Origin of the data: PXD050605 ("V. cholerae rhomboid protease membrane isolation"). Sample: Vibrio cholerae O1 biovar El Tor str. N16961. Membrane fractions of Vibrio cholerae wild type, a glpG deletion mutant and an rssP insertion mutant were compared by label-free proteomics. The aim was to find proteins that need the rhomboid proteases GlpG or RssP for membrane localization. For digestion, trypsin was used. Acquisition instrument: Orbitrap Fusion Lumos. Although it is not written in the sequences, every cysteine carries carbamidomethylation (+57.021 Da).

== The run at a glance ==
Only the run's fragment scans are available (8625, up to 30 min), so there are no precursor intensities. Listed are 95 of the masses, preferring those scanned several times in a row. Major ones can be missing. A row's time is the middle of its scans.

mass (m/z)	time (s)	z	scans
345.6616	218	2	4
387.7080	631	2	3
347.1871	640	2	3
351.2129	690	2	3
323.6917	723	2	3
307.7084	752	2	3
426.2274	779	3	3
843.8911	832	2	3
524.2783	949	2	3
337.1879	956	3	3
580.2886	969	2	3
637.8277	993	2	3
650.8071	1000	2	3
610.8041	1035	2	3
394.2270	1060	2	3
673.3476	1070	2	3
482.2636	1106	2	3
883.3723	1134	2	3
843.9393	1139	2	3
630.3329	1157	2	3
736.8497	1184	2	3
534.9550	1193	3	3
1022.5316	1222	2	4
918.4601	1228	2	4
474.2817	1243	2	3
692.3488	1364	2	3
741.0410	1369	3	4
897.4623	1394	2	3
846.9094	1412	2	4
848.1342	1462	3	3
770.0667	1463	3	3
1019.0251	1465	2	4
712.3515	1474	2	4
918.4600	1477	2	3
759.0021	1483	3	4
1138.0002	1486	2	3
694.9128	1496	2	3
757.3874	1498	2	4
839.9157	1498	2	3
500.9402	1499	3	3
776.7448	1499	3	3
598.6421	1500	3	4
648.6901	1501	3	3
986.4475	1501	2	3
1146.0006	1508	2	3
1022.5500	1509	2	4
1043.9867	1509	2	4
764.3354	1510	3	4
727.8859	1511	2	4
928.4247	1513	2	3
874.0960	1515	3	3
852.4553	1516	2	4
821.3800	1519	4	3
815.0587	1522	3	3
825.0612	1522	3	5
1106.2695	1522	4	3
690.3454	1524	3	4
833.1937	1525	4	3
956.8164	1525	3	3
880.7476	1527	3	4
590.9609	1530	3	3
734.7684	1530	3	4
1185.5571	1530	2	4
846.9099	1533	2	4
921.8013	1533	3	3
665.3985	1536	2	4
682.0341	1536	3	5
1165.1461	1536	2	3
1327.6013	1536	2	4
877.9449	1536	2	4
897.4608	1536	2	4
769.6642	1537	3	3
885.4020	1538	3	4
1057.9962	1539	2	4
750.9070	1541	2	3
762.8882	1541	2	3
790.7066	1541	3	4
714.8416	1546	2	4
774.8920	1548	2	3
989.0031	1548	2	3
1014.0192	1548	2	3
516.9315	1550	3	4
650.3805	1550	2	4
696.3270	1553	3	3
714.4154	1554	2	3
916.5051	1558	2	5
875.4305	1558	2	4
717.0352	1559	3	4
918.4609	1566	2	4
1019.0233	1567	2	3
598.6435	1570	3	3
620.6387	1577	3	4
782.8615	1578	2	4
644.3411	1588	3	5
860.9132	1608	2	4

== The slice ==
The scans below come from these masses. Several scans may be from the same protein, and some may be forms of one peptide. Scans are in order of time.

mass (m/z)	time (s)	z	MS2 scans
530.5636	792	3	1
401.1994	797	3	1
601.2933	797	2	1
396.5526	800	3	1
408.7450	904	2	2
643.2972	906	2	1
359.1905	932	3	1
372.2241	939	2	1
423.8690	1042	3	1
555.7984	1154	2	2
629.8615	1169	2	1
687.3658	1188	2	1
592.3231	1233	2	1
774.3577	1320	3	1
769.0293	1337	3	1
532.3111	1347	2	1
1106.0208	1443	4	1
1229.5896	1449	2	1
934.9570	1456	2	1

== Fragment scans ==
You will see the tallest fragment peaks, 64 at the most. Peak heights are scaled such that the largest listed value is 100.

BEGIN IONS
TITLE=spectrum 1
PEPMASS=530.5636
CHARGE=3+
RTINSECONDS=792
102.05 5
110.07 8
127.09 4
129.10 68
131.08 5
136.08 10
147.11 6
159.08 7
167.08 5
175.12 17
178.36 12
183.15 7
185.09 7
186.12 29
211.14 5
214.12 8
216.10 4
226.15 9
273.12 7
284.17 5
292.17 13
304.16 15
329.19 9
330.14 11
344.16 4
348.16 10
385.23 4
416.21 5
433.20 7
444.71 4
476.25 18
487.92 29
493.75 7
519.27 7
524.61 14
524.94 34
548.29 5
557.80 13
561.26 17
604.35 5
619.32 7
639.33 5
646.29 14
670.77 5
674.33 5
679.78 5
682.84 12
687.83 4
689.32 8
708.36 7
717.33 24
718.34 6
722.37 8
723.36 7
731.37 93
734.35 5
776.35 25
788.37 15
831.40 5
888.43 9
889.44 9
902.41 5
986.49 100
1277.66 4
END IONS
Top candidate: NVEEDDGPDAYTHK - firm
From: HTH-type transcriptional regulator HexR (VC_1148, Q9KSV8)
Labelled peaks: 147.11: y1; 284.17: y2; 385.23: y3; 548.29: y4; 619.32: y5; 734.35: y6; 831.40: y7; 416.21: y7++; 888.43: y8; 444.71: y8++; 214.12: b2; 129.10: y1-H2O; 717.33: y6-NH3; 679.78: y12-H2O++; 186.12: a2; 102.05: immonium E; 110.07: immonium H; 136.08: immonium Y
Another precursor seems to contribute: KPSYKPLSQQEER (3+, m/z 530.61): 175.12: y1; 226.15: b2; 304.16: y2; 433.20: y3; 476.25: b4; 561.26: y4; 604.35: b5; 689.32: y5; 889.44: y7; 986.49: y8; 1277.66: y10

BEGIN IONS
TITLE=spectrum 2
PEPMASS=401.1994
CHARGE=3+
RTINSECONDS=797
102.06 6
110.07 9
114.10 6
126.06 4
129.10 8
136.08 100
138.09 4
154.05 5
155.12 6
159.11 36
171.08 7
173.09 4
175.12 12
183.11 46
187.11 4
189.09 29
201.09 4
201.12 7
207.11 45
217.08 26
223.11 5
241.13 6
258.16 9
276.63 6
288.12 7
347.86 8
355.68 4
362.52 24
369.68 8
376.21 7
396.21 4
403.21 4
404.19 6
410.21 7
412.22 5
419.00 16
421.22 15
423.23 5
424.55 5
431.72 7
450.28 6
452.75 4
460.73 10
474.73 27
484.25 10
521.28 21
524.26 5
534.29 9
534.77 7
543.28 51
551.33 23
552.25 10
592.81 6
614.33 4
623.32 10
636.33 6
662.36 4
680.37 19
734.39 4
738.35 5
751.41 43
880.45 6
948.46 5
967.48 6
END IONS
Top candidate: AYSEAETFRK - firm
From: PNPLA domain-containing protein (VC_2009, Q9KQI9)
Labelled peaks: 450.28: y3; 551.33: y4; 680.37: y5; 751.41: y6; 376.21: y6++; 880.45: y7; 967.48: y8; 484.25: y8++; 129.10: y1-H2O; 662.36: y5-H2O; 431.72: y7-H2O++; 207.11: a2; 288.12: internal SEA; 102.06: immonium E; 136.08: immonium Y

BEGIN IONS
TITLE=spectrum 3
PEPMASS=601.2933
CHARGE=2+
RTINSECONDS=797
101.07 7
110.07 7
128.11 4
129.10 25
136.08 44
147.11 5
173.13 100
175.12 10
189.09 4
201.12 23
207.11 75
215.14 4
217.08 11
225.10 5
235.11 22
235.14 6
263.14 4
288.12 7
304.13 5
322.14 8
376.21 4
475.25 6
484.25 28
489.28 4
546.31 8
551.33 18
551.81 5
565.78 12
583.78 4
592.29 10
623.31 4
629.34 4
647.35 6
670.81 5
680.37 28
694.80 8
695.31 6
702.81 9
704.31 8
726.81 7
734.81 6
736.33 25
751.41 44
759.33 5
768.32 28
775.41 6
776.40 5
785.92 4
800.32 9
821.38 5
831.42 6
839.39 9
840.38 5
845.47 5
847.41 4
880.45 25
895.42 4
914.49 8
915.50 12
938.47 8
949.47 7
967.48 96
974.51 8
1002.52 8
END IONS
The same neutral mass as scan 2, at another charge and at about the same time. Shared peaks include that scan's y4, y5, y6, y6++, y7, y8 and y8++.
Top candidate: AYSEAETFRK - firm
From: PNPLA domain-containing protein (VC_2009, Q9KQI9)
Labelled peaks: 147.11: y1; 551.33: y4; 680.37: y5; 751.41: y6; 376.21: y6++; 880.45: y7; 967.48: y8; 484.25: y8++; 565.78: y9++; 235.11: b2; 322.14: b3; 129.10: y1-H2O; 949.47: y8-H2O; 304.13: b3-H2O; 207.11: a2; 592.29: p-H2O++; 189.09: internal SE-CO; 217.08: internal SE; 288.12: internal SEA; 136.08: immonium Y

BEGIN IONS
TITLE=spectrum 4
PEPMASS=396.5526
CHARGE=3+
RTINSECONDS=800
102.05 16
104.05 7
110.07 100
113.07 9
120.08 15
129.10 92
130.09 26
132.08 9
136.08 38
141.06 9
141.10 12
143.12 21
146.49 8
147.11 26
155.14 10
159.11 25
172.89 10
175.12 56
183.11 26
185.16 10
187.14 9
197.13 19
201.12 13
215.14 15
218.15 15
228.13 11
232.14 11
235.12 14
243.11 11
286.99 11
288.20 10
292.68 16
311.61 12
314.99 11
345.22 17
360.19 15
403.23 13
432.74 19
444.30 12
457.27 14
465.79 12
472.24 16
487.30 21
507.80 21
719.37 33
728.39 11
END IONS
Top candidate: unknown

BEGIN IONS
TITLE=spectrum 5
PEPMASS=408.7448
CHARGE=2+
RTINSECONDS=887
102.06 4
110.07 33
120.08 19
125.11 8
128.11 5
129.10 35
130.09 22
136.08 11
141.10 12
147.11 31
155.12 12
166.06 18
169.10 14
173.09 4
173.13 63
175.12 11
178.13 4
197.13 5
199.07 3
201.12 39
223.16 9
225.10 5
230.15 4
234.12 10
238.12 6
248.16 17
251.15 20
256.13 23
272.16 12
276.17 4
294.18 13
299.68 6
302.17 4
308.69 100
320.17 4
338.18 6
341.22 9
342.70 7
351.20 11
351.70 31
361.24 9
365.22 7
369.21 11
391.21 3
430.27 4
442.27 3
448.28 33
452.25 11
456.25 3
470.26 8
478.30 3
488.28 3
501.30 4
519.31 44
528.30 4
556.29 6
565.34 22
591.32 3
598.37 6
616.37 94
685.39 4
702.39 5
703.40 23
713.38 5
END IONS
Top candidate: LSPASLTK - firm
From: serine-type D-Ala-D-Ala carboxypeptidase (FLM02_01315, A0A543ZPY0)
Labelled peaks: 147.11: y1; 248.16: y2; 361.24: y3; 448.28: y4; 519.31: y5; 616.37: y6; 308.69: y6++; 703.40: y7; 201.12: b2; 369.21: b4; 129.10: y1-H2O; 130.09: y1-NH3; 230.15: y2-H2O; 430.27: y4-H2O; 501.30: y5-H2O; 299.68: y6-H2O++; 685.39: y7-H2O; 351.20: b4-H2O; 173.13: a2; 341.22: a4; 141.10: internal PA-CO; 169.10: internal PA; 238.12: internal SPA-H2O; 256.13: internal SPA; 272.16: internal ASL; 302.17: internal SLT; 470.26: internal PASLT

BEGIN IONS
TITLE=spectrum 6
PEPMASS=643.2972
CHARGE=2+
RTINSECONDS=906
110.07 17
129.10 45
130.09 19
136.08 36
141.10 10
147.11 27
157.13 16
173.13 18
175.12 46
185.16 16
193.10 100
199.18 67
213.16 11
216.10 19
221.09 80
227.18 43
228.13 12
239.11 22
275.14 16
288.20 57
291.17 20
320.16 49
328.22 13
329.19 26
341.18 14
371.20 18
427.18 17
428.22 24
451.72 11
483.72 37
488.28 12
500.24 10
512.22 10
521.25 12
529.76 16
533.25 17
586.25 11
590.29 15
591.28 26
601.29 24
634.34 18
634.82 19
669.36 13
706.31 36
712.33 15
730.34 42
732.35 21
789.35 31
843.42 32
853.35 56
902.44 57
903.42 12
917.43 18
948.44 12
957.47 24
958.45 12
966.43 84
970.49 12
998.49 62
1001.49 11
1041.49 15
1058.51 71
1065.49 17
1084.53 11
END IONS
Top candidate: GYVLM(+15.99)DYHSGK - firm
From: serine-type D-Ala-D-Ala carboxypeptidase (FLM02_01315, A0A543ZPY0)
Labelled peaks: 147.11: y1; 291.17: y3; 428.22: y4; 591.28: y5; 706.31: y6; 853.35: y7; 427.18: y7++; 966.43: y8; 483.72: y8++; 1065.49: y9; 533.25: y9++; 221.09: b2; 320.16: b3; 129.10: y1-H2O; 130.09: y1-NH3; 789.35: y7-CH4SO; 902.44: y8-CH4SO; 948.44: y8-H2O; 451.72: y8-CH4SO++; 193.10: a2; 110.07: immonium H; 136.08: immonium Y

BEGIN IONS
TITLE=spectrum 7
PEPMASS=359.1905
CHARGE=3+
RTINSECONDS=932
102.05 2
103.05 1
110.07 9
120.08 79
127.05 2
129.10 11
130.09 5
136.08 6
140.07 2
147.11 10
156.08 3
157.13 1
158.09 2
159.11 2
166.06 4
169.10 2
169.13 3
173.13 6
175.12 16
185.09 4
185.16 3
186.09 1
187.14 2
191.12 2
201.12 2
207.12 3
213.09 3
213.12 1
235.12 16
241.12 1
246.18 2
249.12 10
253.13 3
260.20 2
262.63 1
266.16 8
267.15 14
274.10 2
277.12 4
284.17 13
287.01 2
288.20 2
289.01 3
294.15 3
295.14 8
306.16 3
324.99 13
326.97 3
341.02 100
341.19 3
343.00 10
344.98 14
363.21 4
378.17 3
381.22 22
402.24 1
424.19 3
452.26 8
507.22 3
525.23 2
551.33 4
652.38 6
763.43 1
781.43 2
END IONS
Top candidate: FFETVAPHK - firm
From: serine-type D-Ala-D-Ala carboxypeptidase (FLM02_01315, A0A543ZPY0)
Labelled peaks: 147.11: y1; 284.17: y2; 381.22: y3; 191.12: y3++; 452.26: y4; 551.33: y5; 652.38: y6; 781.43: y7; 295.14: b2; 424.19: b3; 525.23: b4; 129.10: y1-H2O; 130.09: y1-NH3; 266.16: y2-H2O; 363.21: y3-H2O; 507.22: b4-H2O; 267.15: a2; 306.16: internal APH; 378.17: internal FET; 102.05: immonium E; 110.07: immonium H; 120.08: immonium F

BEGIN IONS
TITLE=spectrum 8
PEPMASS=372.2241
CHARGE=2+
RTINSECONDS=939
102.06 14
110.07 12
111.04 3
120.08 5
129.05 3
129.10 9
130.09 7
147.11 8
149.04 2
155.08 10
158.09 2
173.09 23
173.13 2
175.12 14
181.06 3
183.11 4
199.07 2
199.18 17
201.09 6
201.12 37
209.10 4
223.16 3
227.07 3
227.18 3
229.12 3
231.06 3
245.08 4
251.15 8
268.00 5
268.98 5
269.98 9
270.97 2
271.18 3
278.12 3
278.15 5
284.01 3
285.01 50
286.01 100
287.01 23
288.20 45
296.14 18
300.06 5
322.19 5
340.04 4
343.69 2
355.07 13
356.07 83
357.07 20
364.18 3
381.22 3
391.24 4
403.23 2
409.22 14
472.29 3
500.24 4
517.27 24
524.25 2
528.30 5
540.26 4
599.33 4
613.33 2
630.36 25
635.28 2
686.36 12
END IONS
Top candidate: none found

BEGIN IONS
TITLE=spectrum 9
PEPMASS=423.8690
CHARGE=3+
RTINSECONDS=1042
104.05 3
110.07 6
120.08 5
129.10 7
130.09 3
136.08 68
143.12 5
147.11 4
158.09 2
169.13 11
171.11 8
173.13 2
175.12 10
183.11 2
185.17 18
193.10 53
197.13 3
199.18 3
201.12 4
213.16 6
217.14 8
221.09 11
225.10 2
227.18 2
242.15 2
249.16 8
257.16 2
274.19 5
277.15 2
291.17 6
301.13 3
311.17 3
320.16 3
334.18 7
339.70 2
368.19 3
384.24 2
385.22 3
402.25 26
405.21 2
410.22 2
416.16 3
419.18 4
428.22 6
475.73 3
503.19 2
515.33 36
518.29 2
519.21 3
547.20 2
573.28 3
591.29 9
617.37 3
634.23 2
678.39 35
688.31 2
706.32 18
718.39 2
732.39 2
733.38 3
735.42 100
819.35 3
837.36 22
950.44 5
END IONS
Against scan 6, the neutral mass is about 15.99 Da lighter. Recurring here: scan 6's b2, b3, y1, y3, y4, y5 and y6. Shifted by that mass, divided by the ion's charge: that scan's y7 to 837.36, y7++ to 419.18, y8 to 950.44, y8++ to 475.73.
Top candidate: GYVLMDYHSGK - firm
From: serine-type D-Ala-D-Ala carboxypeptidase (FLM02_01315, A0A543ZPY0)
Labelled peaks: 147.11: y1; 291.17: y3; 428.22: y4; 591.29: y5; 706.32: y6; 837.36: y7; 419.18: y7++; 950.44: y8; 475.73: y8++; 221.09: b2; 320.16: b3; 129.10: y1-H2O; 130.09: y1-NH3; 410.22: y4-H2O; 573.28: y5-H2O; 688.31: y6-H2O; 819.35: y7-H2O; 193.10: a2; 416.16: internal DYH; 503.19: internal DYHS; 547.20: internal MDYH; 104.05: immonium M; 110.07: immonium H; 136.08: immonium Y
Another precursor seems to contribute: LGYIQVR (2+, m/z 424.75): 171.11: b2; 175.12: y1; 274.19: y2; 334.18: b3; 402.25: y3; 515.33: y4; 678.39: y5; 735.42: y6

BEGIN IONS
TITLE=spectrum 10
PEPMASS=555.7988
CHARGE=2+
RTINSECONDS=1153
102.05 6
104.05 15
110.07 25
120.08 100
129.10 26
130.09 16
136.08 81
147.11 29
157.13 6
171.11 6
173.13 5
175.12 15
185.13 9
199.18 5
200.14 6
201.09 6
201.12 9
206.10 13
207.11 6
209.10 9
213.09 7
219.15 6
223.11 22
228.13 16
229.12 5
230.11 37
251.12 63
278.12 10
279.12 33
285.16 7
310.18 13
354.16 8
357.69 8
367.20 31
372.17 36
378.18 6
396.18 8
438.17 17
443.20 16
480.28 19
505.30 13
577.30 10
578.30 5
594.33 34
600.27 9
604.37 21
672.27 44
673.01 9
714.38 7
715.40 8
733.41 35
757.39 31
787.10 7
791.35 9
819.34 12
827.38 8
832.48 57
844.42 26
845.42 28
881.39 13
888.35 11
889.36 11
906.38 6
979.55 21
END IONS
Top candidate: MFVEVGTTVK - firm
From: serine-type D-Ala-D-Ala carboxypeptidase (FLM02_01315, A0A543ZPY0)
Labelled peaks: 147.11: y1; 505.30: y5; 604.37: y6; 733.41: y7; 832.48: y8; 979.55: y9; 279.12: b2; 378.18: b3; 129.10: y1-H2O; 130.09: y1-NH3; 715.40: y7-H2O; 251.12: a2; 102.05: immonium E; 104.05: immonium M; 120.08: immonium F
Another precursor seems to contribute: AYHAGGDFSYNLGYK (3+, m/z 554.92): 310.18: y2; 367.20: y3; 372.17: b3; 443.20: b4; 480.28: y4; 594.33: y5; 672.27: b7; 757.39: y6; 819.34: b8; 844.42: y7; 906.38: b9

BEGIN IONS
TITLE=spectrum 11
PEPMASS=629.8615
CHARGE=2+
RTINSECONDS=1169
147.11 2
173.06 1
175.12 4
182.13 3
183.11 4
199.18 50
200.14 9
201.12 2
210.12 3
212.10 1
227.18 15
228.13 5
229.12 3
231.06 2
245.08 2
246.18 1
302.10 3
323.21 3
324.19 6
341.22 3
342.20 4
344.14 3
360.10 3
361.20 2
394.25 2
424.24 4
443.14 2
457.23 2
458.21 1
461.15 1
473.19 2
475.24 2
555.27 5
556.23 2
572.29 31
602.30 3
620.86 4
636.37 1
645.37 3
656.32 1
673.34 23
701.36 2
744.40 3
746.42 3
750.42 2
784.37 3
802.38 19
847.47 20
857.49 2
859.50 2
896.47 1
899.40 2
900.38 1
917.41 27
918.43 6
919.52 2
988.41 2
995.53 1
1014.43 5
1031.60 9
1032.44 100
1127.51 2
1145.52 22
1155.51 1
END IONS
Top candidate: QVLAPNGSFVVK - firm
From: Ribosomal RNA large subunit methyltransferase E (rlmE, Q9KU87)
Labelled peaks: 147.11: y1; 246.18: y2; 636.37: y6; 750.42: y7; 847.47: y8; 424.24: y8++; 1031.60: y10; 228.13: b2; 341.22: b3; 210.12: b2-H2O; 323.21: b3-H2O; 324.19: b3-NH3; 394.25: b4-H2O; 896.47: b9-H2O; 995.53: b10-H2O; 200.14: a2; 620.86: p-H2O++
Another precursor seems to contribute: ILDDETPNWR (2+, m/z 629.81): 175.12: y1; 227.18: b2; 342.20: b3; 361.20: y2; 457.23: b4; 475.24: y3; 572.29: y4; 673.34: y5; 784.37: b7; 802.38: y6; 917.41: y7; 1032.44: y8; 1145.52: y9

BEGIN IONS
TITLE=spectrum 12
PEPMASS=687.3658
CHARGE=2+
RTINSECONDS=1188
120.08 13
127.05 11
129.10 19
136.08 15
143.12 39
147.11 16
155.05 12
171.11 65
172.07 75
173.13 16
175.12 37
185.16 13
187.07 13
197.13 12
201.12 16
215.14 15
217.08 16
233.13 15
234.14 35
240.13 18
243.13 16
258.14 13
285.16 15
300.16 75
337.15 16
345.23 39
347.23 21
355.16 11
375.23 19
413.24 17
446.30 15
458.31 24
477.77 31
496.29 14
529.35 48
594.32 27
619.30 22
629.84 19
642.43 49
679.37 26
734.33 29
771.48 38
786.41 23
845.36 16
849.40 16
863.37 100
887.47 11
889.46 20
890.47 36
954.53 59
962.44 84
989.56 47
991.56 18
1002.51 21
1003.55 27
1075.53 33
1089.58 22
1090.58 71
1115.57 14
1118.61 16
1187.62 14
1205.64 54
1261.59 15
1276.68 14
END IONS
Top candidate: GNISLNDDVVISK - good
From: serine-type D-Ala-D-Ala carboxypeptidase (FLM02_01315, A0A543ZPY0)
Labelled peaks: 147.11: y1; 234.14: y2; 347.23: y3; 446.30: y4; 889.46: y8; 1089.58: y10; 172.07: b2; 285.16: b3; 129.10: y1-H2O; 155.05: b2-NH3; 355.16: b4-NH3

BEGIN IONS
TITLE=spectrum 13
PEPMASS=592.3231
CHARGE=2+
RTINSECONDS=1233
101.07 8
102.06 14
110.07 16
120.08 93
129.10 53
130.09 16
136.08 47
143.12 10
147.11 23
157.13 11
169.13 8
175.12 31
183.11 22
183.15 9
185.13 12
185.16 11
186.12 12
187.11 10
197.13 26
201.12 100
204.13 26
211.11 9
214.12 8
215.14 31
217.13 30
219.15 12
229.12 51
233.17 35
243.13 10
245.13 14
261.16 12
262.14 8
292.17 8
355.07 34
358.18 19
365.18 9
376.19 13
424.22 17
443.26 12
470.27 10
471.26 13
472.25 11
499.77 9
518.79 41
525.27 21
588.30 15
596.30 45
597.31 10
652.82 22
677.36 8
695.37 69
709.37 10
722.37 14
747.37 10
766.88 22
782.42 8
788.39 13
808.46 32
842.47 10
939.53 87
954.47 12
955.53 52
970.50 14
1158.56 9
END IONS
Top candidate: EVFIVATGYKG - firm
From: Ribosomal RNA large subunit methyltransferase E (rlmE, Q9KU87)
Labelled peaks: 204.13: y2; 424.22: y4; 525.27: y5; 596.30: y6; 695.37: y7; 808.46: y8; 955.53: y9; 229.12: b2; 186.12: y2-H2O; 187.11: y2-NH3; 677.36: y7-H2O; 518.79: y10-H2O++; 211.11: b2-H2O; 358.18: b3-H2O; 471.26: b4-H2O; 102.06: a1; 201.12: a2; 233.17: internal FI-CO; 261.16: internal FI; 292.17: internal YK; 120.08: immonium F; 136.08: immonium Y

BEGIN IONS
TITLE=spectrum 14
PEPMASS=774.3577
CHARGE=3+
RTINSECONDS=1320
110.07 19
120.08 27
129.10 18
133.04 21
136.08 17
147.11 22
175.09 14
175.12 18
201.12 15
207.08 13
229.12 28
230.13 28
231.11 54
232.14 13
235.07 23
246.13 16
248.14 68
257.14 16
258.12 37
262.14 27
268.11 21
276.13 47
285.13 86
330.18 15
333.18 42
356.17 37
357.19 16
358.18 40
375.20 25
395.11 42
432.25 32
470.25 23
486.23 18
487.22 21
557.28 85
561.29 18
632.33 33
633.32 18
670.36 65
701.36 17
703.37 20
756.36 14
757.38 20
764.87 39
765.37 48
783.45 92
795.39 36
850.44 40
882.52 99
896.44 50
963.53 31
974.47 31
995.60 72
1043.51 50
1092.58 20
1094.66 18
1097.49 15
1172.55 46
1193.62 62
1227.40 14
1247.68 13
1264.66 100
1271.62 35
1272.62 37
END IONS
Top candidate: M(+15.99)SCINCTDNDVIVLISHTGR - firm
From: HTH-type transcriptional regulator HexR (VC_1148, Q9KSV8)
Labelled peaks: 175.12: y1; 232.14: y2; 470.25: y4; 557.28: y5; 670.36: y6; 783.45: y7; 882.52: y8; 995.60: y9; 1094.66: y10; 235.07: b2; 395.11: b3; 207.08: a2; 110.07: immonium H; 133.04: immonium C(cam)
Another precursor seems to contribute: QFVEFTYAEVADK (2+, m/z 773.87): 147.11: y1; 262.14: y2; 276.13: b2; 333.18: y3; 375.20: b3; 432.25: y4; 561.29: y5; 632.33: y6; 795.39: y7; 896.44: y8; 1043.51: y9; 1172.55: y10; 1271.62: y11

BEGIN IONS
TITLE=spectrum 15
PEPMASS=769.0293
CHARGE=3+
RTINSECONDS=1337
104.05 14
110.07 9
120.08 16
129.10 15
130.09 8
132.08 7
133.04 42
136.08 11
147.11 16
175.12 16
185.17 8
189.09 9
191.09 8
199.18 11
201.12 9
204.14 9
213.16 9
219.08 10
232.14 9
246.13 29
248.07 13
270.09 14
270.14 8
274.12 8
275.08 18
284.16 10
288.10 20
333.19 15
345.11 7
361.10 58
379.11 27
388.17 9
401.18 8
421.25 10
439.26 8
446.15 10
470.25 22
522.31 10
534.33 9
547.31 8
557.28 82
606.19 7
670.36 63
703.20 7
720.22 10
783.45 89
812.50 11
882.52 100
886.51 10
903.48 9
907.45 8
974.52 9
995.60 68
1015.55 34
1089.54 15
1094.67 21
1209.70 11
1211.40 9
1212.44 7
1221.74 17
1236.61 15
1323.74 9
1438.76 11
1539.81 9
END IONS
Compared with scan 14, this peptide measures about 15.99 Da lighter. Shared peaks include scan 14's y2, y4, y5, y6, y7, y8, y9 and y10. Moved by the same mass: that scan's b3 to 379.11.
Top candidate: MSCINCTDNDVIVLISHTGR - firm
From: HTH-type transcriptional regulator HexR (VC_1148, Q9KSV8)
Labelled peaks: 175.12: y1; 232.14: y2; 333.19: y3; 470.25: y4; 557.28: y5; 670.36: y6; 783.45: y7; 882.52: y8; 995.60: y9; 1094.67: y10; 1209.70: y11; 1323.74: y12; 1438.76: y13; 1539.81: y14; 907.45: y16++; 219.08: b2; 379.11: b3; 270.14: y5-H2O++; 361.10: b3-H2O; 191.09: a2; 185.17: internal VI-CO; 201.12: internal IS; 213.16: internal VI; 246.13: internal CI-CO; 248.07: internal SC; 274.12: internal CI; 275.08: internal NC; 345.11: internal DND; 388.17: internal CIN; 104.05: immonium M; 110.07: immonium H; 133.04: immonium C(cam)

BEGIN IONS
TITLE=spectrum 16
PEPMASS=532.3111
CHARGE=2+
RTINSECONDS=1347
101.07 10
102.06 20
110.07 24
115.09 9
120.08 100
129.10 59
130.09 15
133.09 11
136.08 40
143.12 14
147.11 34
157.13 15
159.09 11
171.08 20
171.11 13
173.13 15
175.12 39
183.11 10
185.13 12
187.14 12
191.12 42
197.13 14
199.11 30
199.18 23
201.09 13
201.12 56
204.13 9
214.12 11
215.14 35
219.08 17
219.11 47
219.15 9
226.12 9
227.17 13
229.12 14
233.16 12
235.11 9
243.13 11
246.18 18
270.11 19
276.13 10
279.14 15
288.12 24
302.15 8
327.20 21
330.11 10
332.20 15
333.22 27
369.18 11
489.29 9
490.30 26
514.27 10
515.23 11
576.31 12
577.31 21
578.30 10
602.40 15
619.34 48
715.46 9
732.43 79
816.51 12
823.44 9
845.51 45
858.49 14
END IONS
Top candidate: AFILELTTR - firm
From: PNPLA domain-containing protein (VC_2009, Q9KQI9)
Labelled peaks: 175.12: y1; 490.30: y4; 619.34: y5; 732.43: y6; 845.51: y7; 219.11: b2; 332.20: b3; 191.12: a2; 102.06: immonium E; 120.08: immonium F

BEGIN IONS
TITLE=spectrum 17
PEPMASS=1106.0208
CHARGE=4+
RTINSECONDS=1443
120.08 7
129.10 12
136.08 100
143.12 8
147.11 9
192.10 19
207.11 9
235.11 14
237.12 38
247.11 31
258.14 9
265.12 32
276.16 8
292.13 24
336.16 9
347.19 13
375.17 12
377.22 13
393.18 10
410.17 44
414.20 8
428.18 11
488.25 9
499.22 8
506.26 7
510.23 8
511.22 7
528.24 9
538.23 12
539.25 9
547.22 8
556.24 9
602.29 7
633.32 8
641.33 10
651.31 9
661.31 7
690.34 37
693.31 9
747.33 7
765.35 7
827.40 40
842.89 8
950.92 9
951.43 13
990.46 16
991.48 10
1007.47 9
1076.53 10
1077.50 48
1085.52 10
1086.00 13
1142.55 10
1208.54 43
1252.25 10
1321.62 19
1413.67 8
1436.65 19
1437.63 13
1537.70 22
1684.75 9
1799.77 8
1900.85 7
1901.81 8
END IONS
Top candidate: no confident match

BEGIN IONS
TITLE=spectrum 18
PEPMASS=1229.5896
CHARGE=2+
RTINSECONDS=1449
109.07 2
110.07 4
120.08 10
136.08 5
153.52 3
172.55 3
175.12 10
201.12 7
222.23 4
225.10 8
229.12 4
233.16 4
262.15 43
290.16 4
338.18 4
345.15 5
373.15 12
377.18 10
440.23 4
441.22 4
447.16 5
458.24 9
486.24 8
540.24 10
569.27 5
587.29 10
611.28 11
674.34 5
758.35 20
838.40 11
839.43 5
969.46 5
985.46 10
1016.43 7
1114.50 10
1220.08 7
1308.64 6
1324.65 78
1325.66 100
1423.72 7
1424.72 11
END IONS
Top candidate: QNFITNGMQVPLEFNLAYDSR isolated at M+1 - good
From: Lipoprotein-related protein (VC_1064, Q9KT41)
Labelled peaks: 175.12: y1; 262.15: y2; 377.18: y3; 540.24: y4; 611.28: y5; 838.40: y7; 985.46: y8; 1114.50: y9; 1324.65: y11; 1423.72: y12; 969.46: y17-NH3++; 225.10: b2-H2O; 373.15: b3-NH3; 486.24: b4-NH3; 587.29: b5-NH3; 758.35: b7-NH3; 1325.66: b12-H2O; 1220.08: p-H2O++; 120.08: immonium F; 136.08: immonium Y; 1424.72: y12 13C

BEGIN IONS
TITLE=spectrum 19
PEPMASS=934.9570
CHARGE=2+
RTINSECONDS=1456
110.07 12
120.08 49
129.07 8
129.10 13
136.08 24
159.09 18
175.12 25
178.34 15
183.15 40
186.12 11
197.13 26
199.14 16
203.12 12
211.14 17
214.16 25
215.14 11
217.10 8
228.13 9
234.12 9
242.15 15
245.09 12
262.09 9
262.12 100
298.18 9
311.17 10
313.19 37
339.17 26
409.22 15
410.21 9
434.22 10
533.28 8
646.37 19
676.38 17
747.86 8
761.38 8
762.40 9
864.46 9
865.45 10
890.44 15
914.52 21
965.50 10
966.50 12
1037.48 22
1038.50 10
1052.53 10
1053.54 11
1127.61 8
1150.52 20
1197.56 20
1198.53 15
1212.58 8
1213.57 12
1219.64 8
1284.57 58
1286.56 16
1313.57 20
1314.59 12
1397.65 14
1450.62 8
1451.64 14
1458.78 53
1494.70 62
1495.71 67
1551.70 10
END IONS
Top candidate: FNIPISCFEDIVMQR - firm
From: HTH-type transcriptional regulator HexR (VC_1148, Q9KSV8)
Labelled peaks: 175.12: y1; 434.22: y3; 533.28: y4; 646.37: y5; 890.44: y7; 1197.56: y9; 1284.57: y10; 1397.65: y11; 1494.70: y12; 747.86: y12++; 262.12: b2; 245.09: b2-NH3; 234.12: a2; 298.18: internal PIS; 120.08: immonium F; 1495.71: y12 13C

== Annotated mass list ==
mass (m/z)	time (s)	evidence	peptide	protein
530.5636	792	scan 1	NVEEDDGPDAYTHK	HTH-type transcriptional regulator HexR (Q9KSV8)
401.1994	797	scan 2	AYSEAETFRK	PNPLA domain-containing protein (Q9KQI9)
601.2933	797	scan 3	AYSEAETFRK	PNPLA domain-containing protein (Q9KQI9)
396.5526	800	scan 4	unknown	-
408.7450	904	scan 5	LSPASLTK	serine-type D-Ala-D-Ala carboxypeptidase (A0A543ZPY0)
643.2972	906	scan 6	GYVLM(+15.99)DYHSGK	serine-type D-Ala-D-Ala carboxypeptidase (A0A543ZPY0)
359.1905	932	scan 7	FFETVAPHK	serine-type D-Ala-D-Ala carboxypeptidase (A0A543ZPY0)
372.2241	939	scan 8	unknown	-
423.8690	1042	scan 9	GYVLMDYHSGK	serine-type D-Ala-D-Ala carboxypeptidase (A0A543ZPY0)
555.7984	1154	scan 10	MFVEVGTTVK	serine-type D-Ala-D-Ala carboxypeptidase (A0A543ZPY0)
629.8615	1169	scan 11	QVLAPNGSFVVK	rlmE
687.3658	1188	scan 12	GNISLNDDVVISK	serine-type D-Ala-D-Ala carboxypeptidase (A0A543ZPY0)
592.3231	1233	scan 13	EVFIVATGYKG	rlmE
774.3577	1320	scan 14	M(+15.99)SCINCTDNDVIVLISHTGR	HTH-type transcriptional regulator HexR (Q9KSV8)
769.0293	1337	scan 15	MSCINCTDNDVIVLISHTGR	HTH-type transcriptional regulator HexR (Q9KSV8)
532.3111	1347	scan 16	AFILELTTR	PNPLA domain-containing protein (Q9KQI9)
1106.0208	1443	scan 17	unknown	-
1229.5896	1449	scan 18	QNFITNGMQVPLEFNLAYDSR isolated at M+1	Lipoprotein-related protein (Q9KT41)
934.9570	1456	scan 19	FNIPISCFEDIVMQR	HTH-type transcriptional regulator HexR (Q9KSV8)

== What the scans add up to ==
- Scans 1, 14, 15 and 19: 3 peptides of HTH-type transcriptional regulator HexR (VC_1148, Q9KSV8). These scans cover residues 84-97 and 153-187 of its 284 residues.
- Scans 2, 3 and 16: 2 peptides of PNPLA domain-containing protein (VC_2009, Q9KQI9). These scans cover residues 86-94 and 373-382 of its 389 residues.
- Scans 5, 6, 7, 9, 10 and 12: 5 peptides of serine-type D-Ala-D-Ala carboxypeptidase (FLM02_01315, A0A543ZPY0). These scans cover residues 41-51, 62-69, 83-95, 108-117 and 281-289 of its 391 residues.
- Scans 11 and 13: 2 peptides of Ribosomal RNA large subunit methyltransferase E (rlmE, Q9KU87). These scans cover residues 153-164 and 199-209 of its 209 residues.